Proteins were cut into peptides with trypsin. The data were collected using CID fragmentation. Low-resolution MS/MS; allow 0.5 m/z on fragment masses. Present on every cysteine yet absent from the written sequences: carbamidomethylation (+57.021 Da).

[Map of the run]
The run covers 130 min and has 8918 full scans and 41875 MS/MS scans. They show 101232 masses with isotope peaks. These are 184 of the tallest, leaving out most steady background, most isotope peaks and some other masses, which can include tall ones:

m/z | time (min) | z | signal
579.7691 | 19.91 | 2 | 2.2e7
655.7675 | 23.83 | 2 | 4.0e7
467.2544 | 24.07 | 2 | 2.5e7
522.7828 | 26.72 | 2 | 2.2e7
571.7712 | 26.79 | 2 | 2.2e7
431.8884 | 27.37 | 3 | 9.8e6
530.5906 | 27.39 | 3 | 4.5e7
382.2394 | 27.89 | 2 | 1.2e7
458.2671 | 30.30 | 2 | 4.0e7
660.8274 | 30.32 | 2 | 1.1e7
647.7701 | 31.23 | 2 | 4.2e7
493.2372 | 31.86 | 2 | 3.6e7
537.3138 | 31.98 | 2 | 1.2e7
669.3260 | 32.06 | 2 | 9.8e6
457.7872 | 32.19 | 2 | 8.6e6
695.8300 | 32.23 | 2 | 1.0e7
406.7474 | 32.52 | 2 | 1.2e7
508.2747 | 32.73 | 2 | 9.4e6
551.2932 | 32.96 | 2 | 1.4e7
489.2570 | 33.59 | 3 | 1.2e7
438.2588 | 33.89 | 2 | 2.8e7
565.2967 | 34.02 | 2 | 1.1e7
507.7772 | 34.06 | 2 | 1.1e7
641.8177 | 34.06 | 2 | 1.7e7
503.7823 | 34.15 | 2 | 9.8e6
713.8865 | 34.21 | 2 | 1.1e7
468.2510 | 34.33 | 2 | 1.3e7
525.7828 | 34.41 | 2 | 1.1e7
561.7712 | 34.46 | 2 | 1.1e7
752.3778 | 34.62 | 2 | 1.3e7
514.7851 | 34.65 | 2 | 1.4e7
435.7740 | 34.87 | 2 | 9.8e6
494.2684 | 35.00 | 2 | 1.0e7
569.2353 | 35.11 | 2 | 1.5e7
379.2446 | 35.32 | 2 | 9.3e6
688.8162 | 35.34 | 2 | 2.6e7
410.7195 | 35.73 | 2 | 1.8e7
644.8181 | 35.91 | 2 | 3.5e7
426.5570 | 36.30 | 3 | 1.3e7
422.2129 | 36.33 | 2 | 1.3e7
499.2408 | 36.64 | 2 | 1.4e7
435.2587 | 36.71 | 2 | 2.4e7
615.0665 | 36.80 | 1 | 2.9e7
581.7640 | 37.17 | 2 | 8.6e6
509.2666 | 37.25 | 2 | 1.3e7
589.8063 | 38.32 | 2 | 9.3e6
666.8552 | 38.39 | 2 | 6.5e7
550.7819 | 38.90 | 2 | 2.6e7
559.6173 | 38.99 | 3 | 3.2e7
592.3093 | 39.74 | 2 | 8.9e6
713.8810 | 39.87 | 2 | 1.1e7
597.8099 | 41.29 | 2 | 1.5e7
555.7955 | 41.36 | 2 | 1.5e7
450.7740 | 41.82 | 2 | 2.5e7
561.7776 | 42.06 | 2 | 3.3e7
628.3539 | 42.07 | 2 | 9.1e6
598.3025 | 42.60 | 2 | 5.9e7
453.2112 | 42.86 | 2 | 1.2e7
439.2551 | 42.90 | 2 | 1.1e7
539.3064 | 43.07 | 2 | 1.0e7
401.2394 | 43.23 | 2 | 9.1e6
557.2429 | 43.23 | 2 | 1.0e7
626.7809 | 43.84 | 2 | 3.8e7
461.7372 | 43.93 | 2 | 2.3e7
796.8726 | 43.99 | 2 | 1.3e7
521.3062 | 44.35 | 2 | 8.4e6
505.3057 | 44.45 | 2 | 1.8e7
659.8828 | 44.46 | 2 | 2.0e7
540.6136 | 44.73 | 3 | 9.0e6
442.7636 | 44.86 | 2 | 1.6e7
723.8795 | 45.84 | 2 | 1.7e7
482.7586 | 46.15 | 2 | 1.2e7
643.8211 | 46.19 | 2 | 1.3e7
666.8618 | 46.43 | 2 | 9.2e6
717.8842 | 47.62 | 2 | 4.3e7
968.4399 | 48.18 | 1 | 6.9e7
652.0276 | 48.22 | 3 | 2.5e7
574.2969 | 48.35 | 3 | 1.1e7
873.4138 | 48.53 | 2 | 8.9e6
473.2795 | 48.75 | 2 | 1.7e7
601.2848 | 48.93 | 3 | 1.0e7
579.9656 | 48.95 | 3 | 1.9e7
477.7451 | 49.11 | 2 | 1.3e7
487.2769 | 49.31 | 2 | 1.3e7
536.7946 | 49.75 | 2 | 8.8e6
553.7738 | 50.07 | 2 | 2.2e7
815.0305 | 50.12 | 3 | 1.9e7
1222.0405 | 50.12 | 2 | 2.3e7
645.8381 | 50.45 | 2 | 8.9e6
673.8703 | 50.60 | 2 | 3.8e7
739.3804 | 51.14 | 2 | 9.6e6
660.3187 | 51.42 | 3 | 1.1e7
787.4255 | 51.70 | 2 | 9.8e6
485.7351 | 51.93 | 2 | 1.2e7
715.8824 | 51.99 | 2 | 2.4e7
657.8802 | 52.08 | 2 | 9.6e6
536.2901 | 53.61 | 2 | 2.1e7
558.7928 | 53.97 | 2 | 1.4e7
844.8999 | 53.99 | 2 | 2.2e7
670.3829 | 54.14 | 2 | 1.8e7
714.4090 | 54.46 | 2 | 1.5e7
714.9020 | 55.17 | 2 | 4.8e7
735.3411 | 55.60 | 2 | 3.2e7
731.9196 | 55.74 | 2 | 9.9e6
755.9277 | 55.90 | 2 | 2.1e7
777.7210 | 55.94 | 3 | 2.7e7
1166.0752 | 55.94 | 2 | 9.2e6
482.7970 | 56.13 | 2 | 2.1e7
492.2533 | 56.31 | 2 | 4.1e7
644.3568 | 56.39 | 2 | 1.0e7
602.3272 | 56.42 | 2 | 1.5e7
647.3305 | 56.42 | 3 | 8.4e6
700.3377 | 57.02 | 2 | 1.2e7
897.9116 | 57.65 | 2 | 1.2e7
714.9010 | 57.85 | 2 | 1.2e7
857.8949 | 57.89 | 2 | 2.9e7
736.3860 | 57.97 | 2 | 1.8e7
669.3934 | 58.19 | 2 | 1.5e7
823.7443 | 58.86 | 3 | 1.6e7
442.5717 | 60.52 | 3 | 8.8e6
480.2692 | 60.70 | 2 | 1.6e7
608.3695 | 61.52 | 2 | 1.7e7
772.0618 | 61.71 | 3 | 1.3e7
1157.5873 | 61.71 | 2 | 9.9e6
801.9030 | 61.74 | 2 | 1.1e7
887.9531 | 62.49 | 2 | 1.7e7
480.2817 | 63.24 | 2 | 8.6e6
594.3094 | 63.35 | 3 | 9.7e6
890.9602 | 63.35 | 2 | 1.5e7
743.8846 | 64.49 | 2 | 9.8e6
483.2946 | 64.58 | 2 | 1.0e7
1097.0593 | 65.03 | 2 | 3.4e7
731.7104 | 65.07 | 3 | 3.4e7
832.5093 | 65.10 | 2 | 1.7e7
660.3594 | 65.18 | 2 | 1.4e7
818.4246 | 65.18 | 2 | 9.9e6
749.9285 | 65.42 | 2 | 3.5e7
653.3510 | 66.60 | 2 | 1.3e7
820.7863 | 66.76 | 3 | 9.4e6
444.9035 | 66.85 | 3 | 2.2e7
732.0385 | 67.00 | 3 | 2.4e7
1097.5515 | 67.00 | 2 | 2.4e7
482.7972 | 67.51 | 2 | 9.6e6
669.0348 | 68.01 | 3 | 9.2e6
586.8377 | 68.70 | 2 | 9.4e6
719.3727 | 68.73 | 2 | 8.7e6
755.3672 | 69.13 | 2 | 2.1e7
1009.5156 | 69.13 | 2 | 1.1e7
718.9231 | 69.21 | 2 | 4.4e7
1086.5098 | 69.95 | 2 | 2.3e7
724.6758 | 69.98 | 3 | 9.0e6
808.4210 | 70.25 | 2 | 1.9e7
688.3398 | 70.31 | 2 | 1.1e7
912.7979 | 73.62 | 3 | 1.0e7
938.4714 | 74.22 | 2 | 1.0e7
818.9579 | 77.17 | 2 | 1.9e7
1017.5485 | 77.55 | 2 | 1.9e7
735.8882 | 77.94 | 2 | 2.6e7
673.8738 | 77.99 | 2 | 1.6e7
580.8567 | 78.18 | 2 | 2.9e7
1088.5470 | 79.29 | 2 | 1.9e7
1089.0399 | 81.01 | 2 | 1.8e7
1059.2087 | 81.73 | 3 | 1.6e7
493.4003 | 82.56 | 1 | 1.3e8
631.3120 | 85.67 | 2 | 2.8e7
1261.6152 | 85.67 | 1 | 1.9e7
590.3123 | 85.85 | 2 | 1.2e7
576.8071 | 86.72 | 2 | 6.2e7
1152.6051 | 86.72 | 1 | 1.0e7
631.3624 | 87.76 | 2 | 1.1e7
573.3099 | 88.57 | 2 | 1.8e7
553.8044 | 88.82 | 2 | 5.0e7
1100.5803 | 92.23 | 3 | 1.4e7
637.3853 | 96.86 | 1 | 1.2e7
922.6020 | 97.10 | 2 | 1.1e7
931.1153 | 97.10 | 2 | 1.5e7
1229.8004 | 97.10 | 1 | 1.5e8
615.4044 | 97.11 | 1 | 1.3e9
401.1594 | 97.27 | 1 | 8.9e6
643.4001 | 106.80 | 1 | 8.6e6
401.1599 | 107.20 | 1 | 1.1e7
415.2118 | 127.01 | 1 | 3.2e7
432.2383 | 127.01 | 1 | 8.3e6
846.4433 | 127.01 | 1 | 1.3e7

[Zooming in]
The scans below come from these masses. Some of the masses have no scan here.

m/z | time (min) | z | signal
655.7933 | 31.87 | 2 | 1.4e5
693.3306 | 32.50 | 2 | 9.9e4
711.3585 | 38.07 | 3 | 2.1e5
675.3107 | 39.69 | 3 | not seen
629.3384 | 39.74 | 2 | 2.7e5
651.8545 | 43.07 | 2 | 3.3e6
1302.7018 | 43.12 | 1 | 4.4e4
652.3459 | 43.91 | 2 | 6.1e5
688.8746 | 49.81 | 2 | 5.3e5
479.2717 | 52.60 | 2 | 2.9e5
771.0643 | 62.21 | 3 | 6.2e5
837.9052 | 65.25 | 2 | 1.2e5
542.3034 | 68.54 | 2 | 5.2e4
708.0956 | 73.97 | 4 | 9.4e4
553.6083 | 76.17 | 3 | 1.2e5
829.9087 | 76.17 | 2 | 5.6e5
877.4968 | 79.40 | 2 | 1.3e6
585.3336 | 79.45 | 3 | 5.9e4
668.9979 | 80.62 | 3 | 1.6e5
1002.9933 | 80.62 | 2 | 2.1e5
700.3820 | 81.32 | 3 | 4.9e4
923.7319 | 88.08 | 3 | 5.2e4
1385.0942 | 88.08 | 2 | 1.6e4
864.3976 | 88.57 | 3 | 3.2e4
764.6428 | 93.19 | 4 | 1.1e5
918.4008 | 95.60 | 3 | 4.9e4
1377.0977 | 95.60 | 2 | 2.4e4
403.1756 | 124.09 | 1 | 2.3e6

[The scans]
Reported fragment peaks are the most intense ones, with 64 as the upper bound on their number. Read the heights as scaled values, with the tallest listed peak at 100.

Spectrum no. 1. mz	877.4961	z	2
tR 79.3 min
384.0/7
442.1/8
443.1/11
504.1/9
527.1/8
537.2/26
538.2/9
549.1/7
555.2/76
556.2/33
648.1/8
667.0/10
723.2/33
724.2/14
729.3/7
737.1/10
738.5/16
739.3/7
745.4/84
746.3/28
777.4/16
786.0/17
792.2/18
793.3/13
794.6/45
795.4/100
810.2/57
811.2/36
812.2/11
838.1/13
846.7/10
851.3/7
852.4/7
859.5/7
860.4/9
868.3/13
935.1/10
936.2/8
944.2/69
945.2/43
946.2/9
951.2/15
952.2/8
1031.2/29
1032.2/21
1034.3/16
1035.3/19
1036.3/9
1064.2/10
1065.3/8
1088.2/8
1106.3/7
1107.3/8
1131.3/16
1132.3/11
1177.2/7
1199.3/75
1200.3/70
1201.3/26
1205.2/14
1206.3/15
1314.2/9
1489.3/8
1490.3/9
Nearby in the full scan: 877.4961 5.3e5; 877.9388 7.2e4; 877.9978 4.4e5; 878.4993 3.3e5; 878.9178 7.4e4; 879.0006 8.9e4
Shortlist:
1. VIATGLPASPGAAVGQVVF (prob. 90%)
Peak annotations: 442.1 [b5], 527.1 [a6], 537.2 [b6-H2O], 538.2 [b6-H2O iso1], 549.1 [y5], 555.2 [b6], 556.2 [b6 iso1], 648.1 [y6], 723.2 [b8], 724.2 [b8 iso1], 792.2 [b9-H2O], 810.2 [b9], 811.2 [b9 iso1], 868.3 [precursor-H2O^2], 944.2 [y10], 945.2 [y10 iso1], 1031.2 [y11], 1032.2 [y11 iso1], 1035.3 [b12], 1036.3 [b12 iso1], 1106.3 [b13], 1199.3 [y13], 1200.3 [y13 iso1], 1489.3 [b17]

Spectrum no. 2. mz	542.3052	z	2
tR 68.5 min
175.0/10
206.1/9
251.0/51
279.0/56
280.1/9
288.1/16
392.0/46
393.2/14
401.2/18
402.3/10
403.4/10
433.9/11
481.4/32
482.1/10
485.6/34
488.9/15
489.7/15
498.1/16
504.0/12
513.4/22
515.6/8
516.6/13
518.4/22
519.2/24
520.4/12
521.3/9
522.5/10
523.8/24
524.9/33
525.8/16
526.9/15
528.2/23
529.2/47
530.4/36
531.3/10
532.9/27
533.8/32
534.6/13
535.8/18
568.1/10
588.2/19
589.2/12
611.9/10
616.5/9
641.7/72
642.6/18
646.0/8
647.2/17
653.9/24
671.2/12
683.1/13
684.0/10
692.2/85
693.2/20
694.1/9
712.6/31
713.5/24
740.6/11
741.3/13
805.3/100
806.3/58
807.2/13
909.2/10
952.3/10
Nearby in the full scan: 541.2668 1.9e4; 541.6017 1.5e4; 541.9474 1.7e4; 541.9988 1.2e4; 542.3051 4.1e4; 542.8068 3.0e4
Shortlist:
1. MFLYQILR (prob. 99%)
Peak annotations: 175.0 [y1], 251.0 [a2], 279.0 [b2], 288.1 [y2], 392.0 [b3], 393.2 [b3 iso1], 401.2 [y3], 529.2 [y4], 683.1 [b5], 692.2 [y5], 693.2 [y5 iso1], 805.3 [y6], 806.3 [y6 iso1], 952.3 [y7]

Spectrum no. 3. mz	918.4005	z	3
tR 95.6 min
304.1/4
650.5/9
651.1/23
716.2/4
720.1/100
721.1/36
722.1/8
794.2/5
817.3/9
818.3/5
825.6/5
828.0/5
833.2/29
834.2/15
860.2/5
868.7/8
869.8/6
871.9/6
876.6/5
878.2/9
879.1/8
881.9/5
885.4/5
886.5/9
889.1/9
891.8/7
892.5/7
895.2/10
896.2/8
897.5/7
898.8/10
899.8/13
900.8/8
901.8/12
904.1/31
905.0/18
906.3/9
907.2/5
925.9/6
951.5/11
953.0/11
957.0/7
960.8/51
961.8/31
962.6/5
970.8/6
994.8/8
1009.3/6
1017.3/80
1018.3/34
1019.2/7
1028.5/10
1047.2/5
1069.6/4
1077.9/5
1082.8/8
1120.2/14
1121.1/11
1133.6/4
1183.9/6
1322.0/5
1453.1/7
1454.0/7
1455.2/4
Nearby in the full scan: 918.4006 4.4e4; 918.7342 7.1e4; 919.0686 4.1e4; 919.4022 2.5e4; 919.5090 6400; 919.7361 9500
Shortlist:
1. DQSSFNDYYSDMPWLALPFGDER (prob. 90%)
Peak annotations: 304.1 [y2], 650.5 [y11^2], 716.2 [y12^2], 720.1 [y6], 721.1 [y6 iso1], 794.2 [b7], 817.3 [y14^2], 833.2 [y7], 834.2 [y7 iso1], 868.7 [b14^2], 898.8 [y15^2], 904.1 [y8], 905.0 [y8 iso1], 957.0 [b8], 960.8 [b16^2], 1017.3 [y9], 1018.3 [y9 iso1], 1120.2 [b9], 1121.1 [b9 iso1]

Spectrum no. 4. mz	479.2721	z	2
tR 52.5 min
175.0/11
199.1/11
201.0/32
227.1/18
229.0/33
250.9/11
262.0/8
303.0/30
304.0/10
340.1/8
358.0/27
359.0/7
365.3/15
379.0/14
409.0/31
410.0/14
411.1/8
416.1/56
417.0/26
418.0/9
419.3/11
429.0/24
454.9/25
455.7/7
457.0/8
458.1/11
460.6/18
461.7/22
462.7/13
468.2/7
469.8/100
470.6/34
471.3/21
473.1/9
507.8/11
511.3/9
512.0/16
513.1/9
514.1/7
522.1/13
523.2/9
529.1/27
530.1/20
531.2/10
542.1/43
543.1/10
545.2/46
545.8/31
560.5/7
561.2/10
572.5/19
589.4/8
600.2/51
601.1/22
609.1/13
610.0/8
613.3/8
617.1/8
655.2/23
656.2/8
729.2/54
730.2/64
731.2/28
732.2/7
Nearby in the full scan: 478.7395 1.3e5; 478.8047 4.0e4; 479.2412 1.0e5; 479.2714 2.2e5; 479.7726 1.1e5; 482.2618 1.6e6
Shortlist: no peptide assigned

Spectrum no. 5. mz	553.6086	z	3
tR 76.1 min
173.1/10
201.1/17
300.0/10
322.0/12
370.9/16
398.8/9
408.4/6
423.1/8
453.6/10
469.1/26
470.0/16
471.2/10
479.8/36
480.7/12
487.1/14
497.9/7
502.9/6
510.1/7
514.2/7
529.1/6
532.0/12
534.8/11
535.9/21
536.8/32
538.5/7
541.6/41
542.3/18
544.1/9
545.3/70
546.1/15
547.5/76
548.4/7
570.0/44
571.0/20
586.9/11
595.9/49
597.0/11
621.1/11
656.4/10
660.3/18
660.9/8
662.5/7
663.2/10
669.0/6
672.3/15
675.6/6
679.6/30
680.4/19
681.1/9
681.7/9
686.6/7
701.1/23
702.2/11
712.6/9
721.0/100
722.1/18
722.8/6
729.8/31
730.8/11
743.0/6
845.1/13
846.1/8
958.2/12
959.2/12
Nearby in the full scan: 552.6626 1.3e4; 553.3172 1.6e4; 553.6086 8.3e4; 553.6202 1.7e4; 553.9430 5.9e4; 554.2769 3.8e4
Shortlist:
1. TVETTPSELMTFFR (prob. 99%)
Peak annotations: 173.1 [a2], 201.1 [b2], 322.0 [y2], 423.1 [b8^2], 469.1 [y3], 479.8 [b9^2], 514.2 [b5-H2O], 532.0 [b5], 545.3 [b10^2], 547.5 [precursor-H2O^3], 570.0 [y4], 571.0 [y4 iso1], 595.9 [b11^2], 660.3 [b12-H2O^2], 669.0 [b12^2], 701.1 [y5], 702.2 [y5 iso1], 729.8 [y12^2], 845.1 [b8], 846.1 [b8 iso1], 958.2 [b9]

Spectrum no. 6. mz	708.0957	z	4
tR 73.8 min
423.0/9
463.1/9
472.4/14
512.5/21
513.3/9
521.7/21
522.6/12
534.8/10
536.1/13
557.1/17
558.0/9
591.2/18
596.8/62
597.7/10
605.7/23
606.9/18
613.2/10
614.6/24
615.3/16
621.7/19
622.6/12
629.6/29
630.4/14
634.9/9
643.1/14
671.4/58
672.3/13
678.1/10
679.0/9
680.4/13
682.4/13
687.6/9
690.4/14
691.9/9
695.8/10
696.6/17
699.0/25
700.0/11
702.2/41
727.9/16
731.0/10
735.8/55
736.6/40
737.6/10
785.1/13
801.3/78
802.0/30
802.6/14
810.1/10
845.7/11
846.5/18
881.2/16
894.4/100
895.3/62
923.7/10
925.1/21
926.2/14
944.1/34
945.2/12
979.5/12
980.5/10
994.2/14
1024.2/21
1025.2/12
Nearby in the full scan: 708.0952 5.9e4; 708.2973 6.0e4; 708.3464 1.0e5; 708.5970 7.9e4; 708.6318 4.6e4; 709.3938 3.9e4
Shortlist:
1. EGKPM[+15.9949]AELAVWMEVEAHQFEPVASK (prob. 90%)
Peak annotations: 472.4 [b9^2], 521.7 [b10^2 or y9^2], 596.8 [y15^3], 671.4 [y12^2], 680.4 [b12^2], 735.8 [y13^2], 801.3 [y14^2], 894.4 [y15^2 or b16^2], 944.1 [y16^2], 979.5 [y17^2]

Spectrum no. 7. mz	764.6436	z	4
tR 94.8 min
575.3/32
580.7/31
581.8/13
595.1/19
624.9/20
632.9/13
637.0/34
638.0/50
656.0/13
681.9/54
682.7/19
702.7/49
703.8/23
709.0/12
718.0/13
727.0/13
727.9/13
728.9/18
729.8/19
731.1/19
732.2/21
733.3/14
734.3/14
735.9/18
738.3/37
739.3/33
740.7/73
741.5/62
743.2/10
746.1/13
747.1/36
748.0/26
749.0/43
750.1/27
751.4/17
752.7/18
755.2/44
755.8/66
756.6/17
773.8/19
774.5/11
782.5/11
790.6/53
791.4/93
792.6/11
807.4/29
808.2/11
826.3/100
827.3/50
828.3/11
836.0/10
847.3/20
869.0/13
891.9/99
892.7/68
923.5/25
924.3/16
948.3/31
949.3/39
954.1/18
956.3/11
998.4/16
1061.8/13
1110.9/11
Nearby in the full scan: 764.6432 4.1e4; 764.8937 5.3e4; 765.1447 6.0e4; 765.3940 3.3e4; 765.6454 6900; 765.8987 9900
Shortlist:
1. TSVYNALSPQVLMAAFNVPEDIVHHFR (prob. 99%)
Peak annotations: 738.3 [b14^2], 773.8 [b15^2], 826.3 [y14^2], 891.9 [y15^2], 923.5 [y7], 954.1 [b18^2]

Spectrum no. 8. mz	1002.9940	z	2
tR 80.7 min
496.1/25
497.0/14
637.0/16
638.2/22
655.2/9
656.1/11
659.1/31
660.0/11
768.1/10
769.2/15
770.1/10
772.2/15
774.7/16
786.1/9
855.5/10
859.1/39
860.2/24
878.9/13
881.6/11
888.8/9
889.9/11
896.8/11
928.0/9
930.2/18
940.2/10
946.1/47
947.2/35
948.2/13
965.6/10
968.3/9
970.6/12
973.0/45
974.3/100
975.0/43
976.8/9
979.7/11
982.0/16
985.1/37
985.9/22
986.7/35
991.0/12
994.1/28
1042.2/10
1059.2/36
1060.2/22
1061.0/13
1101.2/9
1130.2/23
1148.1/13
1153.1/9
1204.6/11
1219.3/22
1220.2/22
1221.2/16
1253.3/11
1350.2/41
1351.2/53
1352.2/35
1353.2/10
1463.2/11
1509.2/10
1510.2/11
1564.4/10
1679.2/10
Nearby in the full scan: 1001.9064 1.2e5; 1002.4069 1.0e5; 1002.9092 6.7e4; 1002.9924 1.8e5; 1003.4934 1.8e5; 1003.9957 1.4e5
Shortlist:
1. AAAINTIMCLSSLYDYAK (prob. 99%)
Peak annotations: 496.1 [y4], 637.0 [b7-H2O], 655.2 [b7], 659.1 [y5], 660.0 [y5 iso1], 768.1 [b8-H2O], 769.2 [b8-NH3], 772.2 [y6], 786.1 [b8], 859.1 [y7], 860.2 [y7 iso1], 946.1 [y8 or b9], 1042.2 [b10-NH3 or y9-NH3], 1059.2 [y9], 1060.2 [y9 iso1], 1219.3 [y10], 1350.2 [y11], 1564.4 [y13]

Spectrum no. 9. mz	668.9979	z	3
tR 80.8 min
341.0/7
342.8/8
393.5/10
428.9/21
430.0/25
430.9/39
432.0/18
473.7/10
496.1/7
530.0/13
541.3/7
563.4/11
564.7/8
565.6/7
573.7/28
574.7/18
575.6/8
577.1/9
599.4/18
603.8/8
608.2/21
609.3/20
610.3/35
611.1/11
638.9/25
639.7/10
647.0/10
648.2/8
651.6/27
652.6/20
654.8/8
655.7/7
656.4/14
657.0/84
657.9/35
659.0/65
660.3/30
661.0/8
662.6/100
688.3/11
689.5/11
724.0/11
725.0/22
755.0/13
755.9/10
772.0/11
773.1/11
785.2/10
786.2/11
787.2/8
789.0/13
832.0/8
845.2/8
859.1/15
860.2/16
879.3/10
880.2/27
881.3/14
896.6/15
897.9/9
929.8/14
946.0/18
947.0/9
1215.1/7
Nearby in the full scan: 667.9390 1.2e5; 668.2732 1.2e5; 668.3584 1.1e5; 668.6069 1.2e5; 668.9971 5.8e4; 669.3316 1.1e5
Same neutral mass as scan 8, at another charge and at about the same time. The peaks in common include that scan's b8, y4, y5, y6 and y7.
Shortlist:
1. AAAINTIMCLSSLYDYAK (prob. 99%)
Peak annotations: 430.0 [y7^2], 473.7 [b9^2 or y8^2], 496.1 [y4], 530.0 [y9^2 or b10^2], 564.7 [b11-H2O^2], 573.7 [b11^2], 608.2 [b12-H2O^2], 610.3 [y10^2], 659.0 [y5], 662.6 [precursor-H2O^3], 755.0 [b14^2 or y6-NH3], 772.0 [y6], 786.2 [b8], 859.1 [y7], 896.6 [y15^2], 929.8 [b17^2], 946.0 [y8 or b9]

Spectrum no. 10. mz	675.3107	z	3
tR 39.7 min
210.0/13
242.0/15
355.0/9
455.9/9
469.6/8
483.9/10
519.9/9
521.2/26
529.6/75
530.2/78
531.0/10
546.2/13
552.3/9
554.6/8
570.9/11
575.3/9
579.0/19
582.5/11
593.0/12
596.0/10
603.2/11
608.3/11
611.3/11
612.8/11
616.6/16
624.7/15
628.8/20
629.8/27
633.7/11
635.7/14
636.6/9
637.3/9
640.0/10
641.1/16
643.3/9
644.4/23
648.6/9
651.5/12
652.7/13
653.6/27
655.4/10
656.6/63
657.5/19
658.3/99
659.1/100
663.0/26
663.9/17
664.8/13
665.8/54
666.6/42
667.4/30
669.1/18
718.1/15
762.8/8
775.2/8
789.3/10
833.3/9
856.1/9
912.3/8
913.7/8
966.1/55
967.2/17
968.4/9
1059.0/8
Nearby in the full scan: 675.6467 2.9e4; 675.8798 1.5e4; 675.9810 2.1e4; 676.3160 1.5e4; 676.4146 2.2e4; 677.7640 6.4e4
Shortlist:
1. VTIDGHEDVPENDEDALR (prob. 50%)
2. other (prob. 50%)
Peak annotations: 483.9 [b9^2], 530.2 [y9^2], 718.1 [y6], 833.3 [b15^2], 856.1 [y15^2], 912.3 [y16^2]

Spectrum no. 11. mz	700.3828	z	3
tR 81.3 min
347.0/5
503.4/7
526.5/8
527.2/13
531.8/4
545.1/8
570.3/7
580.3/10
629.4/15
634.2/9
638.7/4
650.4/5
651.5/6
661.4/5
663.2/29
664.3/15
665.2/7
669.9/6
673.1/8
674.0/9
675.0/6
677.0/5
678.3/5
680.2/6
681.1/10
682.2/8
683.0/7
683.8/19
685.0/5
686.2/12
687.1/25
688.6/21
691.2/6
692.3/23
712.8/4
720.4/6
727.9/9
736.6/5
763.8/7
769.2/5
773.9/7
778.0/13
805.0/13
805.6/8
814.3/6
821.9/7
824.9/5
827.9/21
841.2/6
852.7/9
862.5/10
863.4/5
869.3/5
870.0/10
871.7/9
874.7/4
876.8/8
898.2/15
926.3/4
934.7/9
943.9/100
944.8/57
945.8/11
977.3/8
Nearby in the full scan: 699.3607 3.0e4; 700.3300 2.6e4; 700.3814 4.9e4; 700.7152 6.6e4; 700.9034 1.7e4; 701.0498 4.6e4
Shortlist:
1. LVYDALVWSSLHGLVVGDR (prob. 99%)
Peak annotations: 527.2 [y10^2 or y5-H2O], 570.3 [y11^2], 683.8 [b12-H2O^2], 778.0 [b14^2], 805.0 [y15^2], 827.9 [b15^2], 852.7 [y8], 862.5 [y16^2], 943.9 [y17^2]

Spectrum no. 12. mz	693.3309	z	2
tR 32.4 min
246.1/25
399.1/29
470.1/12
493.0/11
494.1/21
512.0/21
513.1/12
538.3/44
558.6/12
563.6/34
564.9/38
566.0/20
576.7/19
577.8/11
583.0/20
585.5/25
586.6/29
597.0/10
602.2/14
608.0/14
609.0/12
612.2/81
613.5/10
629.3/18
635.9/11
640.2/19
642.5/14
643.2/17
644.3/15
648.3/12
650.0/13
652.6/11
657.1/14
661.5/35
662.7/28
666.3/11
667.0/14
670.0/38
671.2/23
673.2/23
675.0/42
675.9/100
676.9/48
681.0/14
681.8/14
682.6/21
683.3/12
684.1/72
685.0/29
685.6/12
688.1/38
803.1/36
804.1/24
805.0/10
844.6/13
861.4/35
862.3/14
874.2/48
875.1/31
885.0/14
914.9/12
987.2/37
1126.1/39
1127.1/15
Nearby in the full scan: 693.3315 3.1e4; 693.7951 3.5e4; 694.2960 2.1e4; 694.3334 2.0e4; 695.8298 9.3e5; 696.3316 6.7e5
Shortlist:
1. TPAELADPETDAR (prob. 99%)
Peak annotations: 246.1 [y2], 399.1 [b4], 494.1 [b5-H2O or y9^2], 512.0 [b5], 558.6 [y10^2], 583.0 [b6], 684.1 [precursor-H2O^2], 688.1 [y6], 803.1 [y7], 804.1 [y7 iso1], 874.2 [y8], 875.1 [y8 iso1], 987.2 [y9]

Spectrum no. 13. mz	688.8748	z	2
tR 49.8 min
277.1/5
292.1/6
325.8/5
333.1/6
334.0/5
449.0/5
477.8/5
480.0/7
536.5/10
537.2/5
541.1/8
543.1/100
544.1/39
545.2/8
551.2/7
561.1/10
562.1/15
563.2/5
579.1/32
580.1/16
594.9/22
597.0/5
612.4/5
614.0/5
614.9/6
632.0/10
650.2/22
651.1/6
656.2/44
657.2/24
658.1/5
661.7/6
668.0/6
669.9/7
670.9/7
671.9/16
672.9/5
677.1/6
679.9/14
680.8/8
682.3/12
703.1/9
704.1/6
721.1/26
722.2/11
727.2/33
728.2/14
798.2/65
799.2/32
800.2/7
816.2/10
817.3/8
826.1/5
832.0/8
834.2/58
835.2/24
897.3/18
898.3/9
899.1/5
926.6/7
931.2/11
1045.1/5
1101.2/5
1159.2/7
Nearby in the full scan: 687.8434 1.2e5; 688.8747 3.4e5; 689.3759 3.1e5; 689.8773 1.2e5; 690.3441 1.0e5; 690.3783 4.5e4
Shortlist:
1. STYQVAALPLN[+0.9840]AK (prob. 95%)
Peak annotations: 333.1 [y3], 449.0 [y9^2], 480.0 [b4], 543.1 [y5], 544.1 [y5 iso1], 551.2 [a5], 561.1 [b5-H2O], 562.1 [b5-NH3], 563.2 [b5-NH3 iso1], 579.1 [b5], 580.1 [b5 iso1], 594.9 [y11^2], 632.0 [b6-H2O], 650.2 [b6], 651.1 [b6 iso1], 656.2 [y6], 657.2 [y6 iso1], 679.9 [precursor-H2O^2], 703.1 [b7-H2O], 721.1 [b7], 722.2 [b7 iso1], 727.2 [y7], 728.2 [y7 iso1], 798.2 [y8], 799.2 [y8 iso1], 816.2 [b8-H2O], 834.2 [b8], 835.2 [b8 iso1], 897.3 [y9], 898.3 [y9 iso1], 931.2 [b9]

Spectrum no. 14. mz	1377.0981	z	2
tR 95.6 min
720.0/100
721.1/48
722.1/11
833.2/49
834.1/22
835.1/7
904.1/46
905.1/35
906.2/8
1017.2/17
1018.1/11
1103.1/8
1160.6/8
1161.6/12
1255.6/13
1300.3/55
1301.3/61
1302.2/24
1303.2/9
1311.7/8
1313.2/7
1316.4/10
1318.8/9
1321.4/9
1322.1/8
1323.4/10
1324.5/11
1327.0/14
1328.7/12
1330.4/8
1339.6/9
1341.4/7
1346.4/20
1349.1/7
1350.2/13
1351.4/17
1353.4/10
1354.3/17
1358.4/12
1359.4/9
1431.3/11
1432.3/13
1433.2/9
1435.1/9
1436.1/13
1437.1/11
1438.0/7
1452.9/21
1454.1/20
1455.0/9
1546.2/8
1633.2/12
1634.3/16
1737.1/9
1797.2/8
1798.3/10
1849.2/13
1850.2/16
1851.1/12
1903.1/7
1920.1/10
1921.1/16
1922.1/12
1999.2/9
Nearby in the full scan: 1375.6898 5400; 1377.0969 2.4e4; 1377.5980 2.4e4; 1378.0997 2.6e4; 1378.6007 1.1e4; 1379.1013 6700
Same neutral mass as scan 3, at another charge and at about the same time. Shared peaks include that scan's y6, y7, y8 and y9.
Shortlist:
1. DQSSFNDYYSDMPWLALPFGDER (prob. 90%)
Peak annotations: 720.0 [y6], 721.1 [y6 iso1], 833.2 [y7], 834.1 [y7 iso1], 904.1 [y8], 1017.2 [y9], 1018.1 [y9 iso1], 1103.1 [b9-NH3], 1255.6 [y21^2], 1300.3 [y11], 1322.1 [b11], 1431.3 [y12], 1432.3 [y12 iso1], 1436.1 [b12-NH3], 1437.1 [b12-NH3 iso1], 1546.2 [y13]

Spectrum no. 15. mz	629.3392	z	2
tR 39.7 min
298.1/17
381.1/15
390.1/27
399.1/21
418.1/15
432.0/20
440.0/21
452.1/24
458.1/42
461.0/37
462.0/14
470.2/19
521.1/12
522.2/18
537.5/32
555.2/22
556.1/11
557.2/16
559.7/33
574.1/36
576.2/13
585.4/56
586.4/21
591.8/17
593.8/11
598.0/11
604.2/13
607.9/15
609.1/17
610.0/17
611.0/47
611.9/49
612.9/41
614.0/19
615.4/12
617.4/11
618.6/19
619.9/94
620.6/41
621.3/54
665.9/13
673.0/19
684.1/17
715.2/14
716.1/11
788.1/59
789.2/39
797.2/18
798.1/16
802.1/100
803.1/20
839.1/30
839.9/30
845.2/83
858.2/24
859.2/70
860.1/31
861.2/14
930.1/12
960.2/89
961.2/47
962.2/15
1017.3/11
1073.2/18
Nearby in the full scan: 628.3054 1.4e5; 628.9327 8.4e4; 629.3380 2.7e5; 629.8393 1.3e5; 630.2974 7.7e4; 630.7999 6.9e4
Shortlist:
1. SPITADVIAGGEK (prob. 99%)
Peak annotations: 298.1 [b3], 381.1 [b4-H2O], 390.1 [y4], 399.1 [b4], 452.1 [b5-H2O], 461.0 [y5], 462.0 [y5 iso1], 470.2 [b5], 537.5 [y11^2], 557.2 [y6-NH3 or a6], 574.1 [y6], 619.9 [precursor-H2O^2], 673.0 [y7], 684.1 [b7], 788.1 [y8], 789.2 [y8 iso1], 797.2 [b8], 859.2 [y9], 860.1 [y9 iso1], 960.2 [y10], 961.2 [y10 iso1]

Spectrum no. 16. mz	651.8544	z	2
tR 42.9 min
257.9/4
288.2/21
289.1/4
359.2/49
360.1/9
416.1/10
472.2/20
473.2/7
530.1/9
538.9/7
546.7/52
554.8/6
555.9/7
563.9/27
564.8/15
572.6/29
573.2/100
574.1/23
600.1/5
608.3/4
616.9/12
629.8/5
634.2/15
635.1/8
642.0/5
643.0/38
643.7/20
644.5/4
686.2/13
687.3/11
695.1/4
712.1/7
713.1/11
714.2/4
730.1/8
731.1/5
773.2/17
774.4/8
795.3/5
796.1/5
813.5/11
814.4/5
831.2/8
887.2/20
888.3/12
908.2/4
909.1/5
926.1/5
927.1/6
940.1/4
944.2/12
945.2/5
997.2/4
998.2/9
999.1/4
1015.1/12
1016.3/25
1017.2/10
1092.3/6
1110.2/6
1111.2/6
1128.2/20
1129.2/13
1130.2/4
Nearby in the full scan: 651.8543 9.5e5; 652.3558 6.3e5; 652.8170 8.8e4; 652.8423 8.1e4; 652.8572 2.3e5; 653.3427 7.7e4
Shortlist:
1. SAQENSITLAIR (prob. 99%)
Peak annotations: 288.2 [y2], 359.2 [y3], 360.1 [y3 iso1], 416.1 [b4], 472.2 [y4], 473.2 [y4 iso1], 530.1 [b5], 572.6 [y10^2], 573.2 [y5], 574.1 [y5 iso1], 600.1 [b6-NH3], 608.3 [y11^2], 616.9 [b6], 643.0 [precursor-H2O^2], 686.2 [y6], 712.1 [b7-H2O], 713.1 [b7-NH3], 714.2 [b7-NH3 iso1], 730.1 [b7], 731.1 [b7 iso1], 773.2 [y7], 774.4 [y7 iso1], 831.2 [b8], 887.2 [y8], 888.3 [y8 iso1], 926.1 [b9-H2O], 927.1 [b9-NH3], 944.2 [b9], 945.2 [b9 iso1], 997.2 [b10-H2O], 998.2 [b10-NH3 or y9-H2O], 1015.1 [b10], 1016.3 [y9], 1017.2 [y9 iso1], 1110.2 [b11-H2O], 1111.2 [b11-NH3], 1128.2 [b11], 1129.2 [b11 iso1]

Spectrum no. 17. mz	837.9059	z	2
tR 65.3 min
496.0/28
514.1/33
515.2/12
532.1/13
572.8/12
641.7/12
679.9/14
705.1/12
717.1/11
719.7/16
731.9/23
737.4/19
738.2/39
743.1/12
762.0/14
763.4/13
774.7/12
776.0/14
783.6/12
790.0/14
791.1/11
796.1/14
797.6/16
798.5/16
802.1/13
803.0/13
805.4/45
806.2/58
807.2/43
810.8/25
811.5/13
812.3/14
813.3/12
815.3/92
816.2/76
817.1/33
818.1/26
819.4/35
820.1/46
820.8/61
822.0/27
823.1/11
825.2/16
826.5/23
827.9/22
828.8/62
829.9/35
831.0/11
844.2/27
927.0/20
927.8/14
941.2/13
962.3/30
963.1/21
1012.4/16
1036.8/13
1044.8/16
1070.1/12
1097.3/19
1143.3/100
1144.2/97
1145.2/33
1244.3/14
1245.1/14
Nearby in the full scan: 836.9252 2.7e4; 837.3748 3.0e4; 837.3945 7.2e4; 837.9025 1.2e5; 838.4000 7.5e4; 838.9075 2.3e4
Shortlist:
1. TVETTPSELM[+15.9949]TFFR (prob. 90%)
Peak annotations: 514.1 [b5-H2O], 515.2 [b5-H2O iso1], 532.1 [b5], 738.2 [y12^2], 828.8 [precursor-H2O^2], 1143.3 [y9]

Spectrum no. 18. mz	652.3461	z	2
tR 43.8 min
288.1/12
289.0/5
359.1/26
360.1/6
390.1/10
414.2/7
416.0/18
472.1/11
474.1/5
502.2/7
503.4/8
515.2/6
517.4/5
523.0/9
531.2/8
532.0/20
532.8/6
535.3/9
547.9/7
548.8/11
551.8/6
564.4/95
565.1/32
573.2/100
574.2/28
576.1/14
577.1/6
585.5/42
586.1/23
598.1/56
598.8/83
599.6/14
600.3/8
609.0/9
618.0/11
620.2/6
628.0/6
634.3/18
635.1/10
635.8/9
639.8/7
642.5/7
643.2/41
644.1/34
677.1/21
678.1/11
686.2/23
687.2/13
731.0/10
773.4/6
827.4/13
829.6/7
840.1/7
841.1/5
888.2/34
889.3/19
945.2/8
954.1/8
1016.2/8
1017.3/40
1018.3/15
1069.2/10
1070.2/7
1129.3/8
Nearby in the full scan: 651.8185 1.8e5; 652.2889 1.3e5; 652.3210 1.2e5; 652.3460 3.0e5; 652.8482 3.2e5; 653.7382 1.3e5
Compared with scan 16, the neutral mass is about 0.98 Da heavier. Shared peaks include that scan's b4, y2, y3, y4, y5, y6 and y7.
Shortlist:
1. SAQEN[+0.9840]SITLAIR (prob. 98%)
Peak annotations: 288.1 [y2], 359.1 [y3], 360.1 [y3 iso1], 416.0 [b4], 472.1 [y4], 573.2 [y5], 574.2 [y5 iso1], 618.0 [b6], 643.2 [precursor-H2O^2], 686.2 [y6], 687.2 [y6 iso1], 731.0 [b7], 773.4 [y7], 888.2 [y8], 889.3 [y8 iso1], 945.2 [b9], 1016.2 [b10], 1017.3 [y9], 1018.3 [y9 iso1], 1129.3 [b11]

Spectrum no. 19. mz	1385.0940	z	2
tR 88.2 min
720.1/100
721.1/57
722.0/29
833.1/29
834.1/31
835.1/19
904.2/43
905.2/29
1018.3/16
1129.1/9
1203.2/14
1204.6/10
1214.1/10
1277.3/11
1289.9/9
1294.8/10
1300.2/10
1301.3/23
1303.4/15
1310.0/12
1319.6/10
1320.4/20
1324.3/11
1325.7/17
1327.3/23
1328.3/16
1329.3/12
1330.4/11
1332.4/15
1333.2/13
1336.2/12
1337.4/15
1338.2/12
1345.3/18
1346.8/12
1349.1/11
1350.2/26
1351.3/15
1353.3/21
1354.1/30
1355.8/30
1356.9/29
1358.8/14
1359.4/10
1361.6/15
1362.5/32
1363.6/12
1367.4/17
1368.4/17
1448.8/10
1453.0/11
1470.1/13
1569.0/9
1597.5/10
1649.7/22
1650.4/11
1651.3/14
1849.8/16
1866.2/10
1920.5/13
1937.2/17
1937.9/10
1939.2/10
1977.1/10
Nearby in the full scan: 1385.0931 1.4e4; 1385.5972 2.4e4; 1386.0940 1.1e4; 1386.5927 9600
Compared with scan 14, this peptide measures about 15.99 Da heavier. Recurring here: scan 14's y6, y7, y8 and y11.
Shortlist:
1. DQSSFNDYYSDM[+15.9949]PWLALPFGDER (prob. 90%)
Peak annotations: 720.1 [y6], 721.1 [y6 iso1], 833.1 [y7], 904.2 [y8], 905.2 [y8 iso1], 1203.2 [y10], 1300.2 [y11], 1649.7 [y14]

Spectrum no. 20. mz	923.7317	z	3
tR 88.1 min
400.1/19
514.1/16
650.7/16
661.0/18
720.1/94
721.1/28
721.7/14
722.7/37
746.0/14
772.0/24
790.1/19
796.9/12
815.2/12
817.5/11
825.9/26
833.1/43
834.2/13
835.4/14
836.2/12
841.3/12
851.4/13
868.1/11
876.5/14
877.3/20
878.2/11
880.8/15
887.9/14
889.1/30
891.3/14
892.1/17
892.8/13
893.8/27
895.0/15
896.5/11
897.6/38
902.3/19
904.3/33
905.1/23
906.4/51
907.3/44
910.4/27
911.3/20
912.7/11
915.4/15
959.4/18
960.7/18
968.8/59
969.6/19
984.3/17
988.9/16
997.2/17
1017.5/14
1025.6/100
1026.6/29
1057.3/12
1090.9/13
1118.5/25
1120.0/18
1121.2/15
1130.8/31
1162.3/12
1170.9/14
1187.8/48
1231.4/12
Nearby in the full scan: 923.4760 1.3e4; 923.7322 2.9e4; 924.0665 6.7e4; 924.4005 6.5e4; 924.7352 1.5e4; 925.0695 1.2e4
Same neutral mass as scan 19, at another charge and at about the same time. The peaks in common include scan 19's y6, y7 and y8.
Shortlist:
1. DQSSFNDYYSDM[+15.9949]PWLALPFGDER (prob. 90%)
Peak annotations: 650.7 [y11^2], 720.1 [y6], 721.1 [y6 iso1], 815.2 [y7-H2O], 833.1 [y7], 834.2 [y7 iso1], 904.3 [y8], 905.1 [y8 iso1], 968.8 [b16^2], 1017.5 [y9], 1025.6 [b17^2]

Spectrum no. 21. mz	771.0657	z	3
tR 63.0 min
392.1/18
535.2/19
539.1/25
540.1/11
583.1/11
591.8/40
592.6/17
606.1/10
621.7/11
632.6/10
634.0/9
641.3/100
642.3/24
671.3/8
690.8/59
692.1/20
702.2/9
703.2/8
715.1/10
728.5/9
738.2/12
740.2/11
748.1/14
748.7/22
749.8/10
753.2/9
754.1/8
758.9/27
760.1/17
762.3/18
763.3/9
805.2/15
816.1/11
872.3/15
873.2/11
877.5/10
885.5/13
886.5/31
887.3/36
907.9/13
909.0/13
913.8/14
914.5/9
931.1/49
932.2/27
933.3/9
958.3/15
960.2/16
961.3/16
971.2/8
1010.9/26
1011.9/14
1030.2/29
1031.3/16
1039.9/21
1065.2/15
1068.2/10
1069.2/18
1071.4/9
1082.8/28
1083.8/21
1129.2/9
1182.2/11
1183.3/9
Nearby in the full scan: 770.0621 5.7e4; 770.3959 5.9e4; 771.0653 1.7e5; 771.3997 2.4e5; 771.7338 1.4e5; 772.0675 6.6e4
Shortlist:
1. LLENEKNEVIVVDNYFTGSK (prob. 99%)
Peak annotations: 392.1 [y4], 535.2 [b9^2], 539.1 [y5], 540.1 [y5 iso1], 591.8 [b10^2], 621.7 [y11^2], 641.3 [b11^2], 671.3 [y12^2], 690.8 [b12^2], 702.2 [y6], 805.2 [b14^2], 816.1 [y7], 887.3 [b15^2], 931.1 [y8], 932.2 [y8 iso1], 960.2 [b16^2], 1010.9 [b17^2], 1030.2 [y9], 1031.3 [y9 iso1], 1082.8 [b19^2], 1129.2 [y10]

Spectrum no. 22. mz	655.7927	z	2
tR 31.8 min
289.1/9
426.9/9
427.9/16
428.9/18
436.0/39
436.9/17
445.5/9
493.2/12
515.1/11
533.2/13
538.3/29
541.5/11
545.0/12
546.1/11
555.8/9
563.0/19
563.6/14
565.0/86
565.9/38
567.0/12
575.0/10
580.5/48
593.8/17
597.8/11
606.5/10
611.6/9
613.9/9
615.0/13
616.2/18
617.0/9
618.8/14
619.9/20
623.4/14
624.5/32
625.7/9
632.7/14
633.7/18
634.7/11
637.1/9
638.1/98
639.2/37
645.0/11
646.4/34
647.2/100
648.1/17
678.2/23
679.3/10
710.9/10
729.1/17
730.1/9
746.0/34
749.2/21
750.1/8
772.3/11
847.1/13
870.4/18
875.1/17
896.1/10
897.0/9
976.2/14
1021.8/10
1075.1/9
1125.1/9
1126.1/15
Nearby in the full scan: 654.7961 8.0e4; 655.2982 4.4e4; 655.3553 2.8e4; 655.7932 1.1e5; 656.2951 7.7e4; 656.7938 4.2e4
Shortlist:
1. GQNDM[+15.9949]AIEFNR (prob. 98%)
Peak annotations: 436.0 [y3], 545.0 [b5-NH3], 565.0 [y4], 565.9 [y4 iso1], 615.0 [b6-H2O], 646.4 [precursor-H2O^2], 678.2 [y5], 679.3 [y5 iso1], 729.1 [b7-NH3], 730.1 [b7-NH3 iso1], 746.0 [b7], 749.2 [y6], 750.1 [y6 iso1], 896.1 [y7]

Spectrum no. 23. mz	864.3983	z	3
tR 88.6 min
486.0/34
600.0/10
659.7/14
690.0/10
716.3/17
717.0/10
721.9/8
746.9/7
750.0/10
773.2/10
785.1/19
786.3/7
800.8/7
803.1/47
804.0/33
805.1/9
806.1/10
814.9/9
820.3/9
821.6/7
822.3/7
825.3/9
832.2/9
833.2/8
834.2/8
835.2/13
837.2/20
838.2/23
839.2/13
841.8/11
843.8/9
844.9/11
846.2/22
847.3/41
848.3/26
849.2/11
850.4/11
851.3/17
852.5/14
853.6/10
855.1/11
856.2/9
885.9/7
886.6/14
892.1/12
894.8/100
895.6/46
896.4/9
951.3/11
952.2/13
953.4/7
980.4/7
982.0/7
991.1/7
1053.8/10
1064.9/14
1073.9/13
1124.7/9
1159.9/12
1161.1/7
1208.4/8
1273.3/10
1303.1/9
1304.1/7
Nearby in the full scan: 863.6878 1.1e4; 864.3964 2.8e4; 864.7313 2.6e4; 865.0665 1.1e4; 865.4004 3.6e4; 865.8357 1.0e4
Shortlist:
1. YYDTFLPFLLEACNDENPDVR (prob. 90%)
Peak annotations: 486.0 [y4], 659.7 [y11^2], 716.3 [y12^2], 773.2 [y13^2], 803.1 [b6], 885.9 [y15-H2O^2], 894.8 [y15^2], 951.3 [y16^2], 1053.8 [b17^2]

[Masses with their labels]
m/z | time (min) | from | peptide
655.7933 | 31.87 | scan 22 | GQNDM[+15.9949]AIEFNR
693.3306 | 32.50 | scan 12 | TPAELADPETDAR
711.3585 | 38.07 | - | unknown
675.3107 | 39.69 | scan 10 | VTIDGHEDVPENDEDALR (uncertain)
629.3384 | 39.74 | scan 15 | SPITADVIAGGEK
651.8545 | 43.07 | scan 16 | SAQENSITLAIR
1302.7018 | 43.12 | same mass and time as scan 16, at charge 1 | SAQENSITLAIR
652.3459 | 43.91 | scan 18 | SAQEN[+0.9840]SITLAIR
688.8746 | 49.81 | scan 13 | STYQVAALPLN[+0.9840]AK
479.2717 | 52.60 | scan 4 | unknown
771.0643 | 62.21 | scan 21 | LLENEKNEVIVVDNYFTGSK
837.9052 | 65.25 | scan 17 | TVETTPSELM[+15.9949]TFFR
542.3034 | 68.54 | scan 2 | MFLYQILR
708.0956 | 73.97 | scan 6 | EGKPM[+15.9949]AELAVWMEVEAHQFEPVASK
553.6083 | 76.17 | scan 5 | TVETTPSELMTFFR
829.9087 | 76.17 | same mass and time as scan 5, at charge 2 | TVETTPSELMTFFR
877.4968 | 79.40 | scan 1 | VIATGLPASPGAAVGQVVF
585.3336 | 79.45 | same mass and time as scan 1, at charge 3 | VIATGLPASPGAAVGQVVF
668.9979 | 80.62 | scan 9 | AAAINTIMCLSSLYDYAK
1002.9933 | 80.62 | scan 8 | AAAINTIMCLSSLYDYAK
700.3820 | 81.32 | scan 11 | LVYDALVWSSLHGLVVGDR
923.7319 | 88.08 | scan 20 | DQSSFNDYYSDM[+15.9949]PWLALPFGDER
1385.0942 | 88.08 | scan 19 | DQSSFNDYYSDM[+15.9949]PWLALPFGDER
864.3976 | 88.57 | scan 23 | YYDTFLPFLLEACNDENPDVR
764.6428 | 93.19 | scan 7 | TSVYNALSPQVLMAAFNVPEDIVHHFR
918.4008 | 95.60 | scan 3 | DQSSFNDYYSDMPWLALPFGDER
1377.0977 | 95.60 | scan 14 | DQSSFNDYYSDMPWLALPFGDER
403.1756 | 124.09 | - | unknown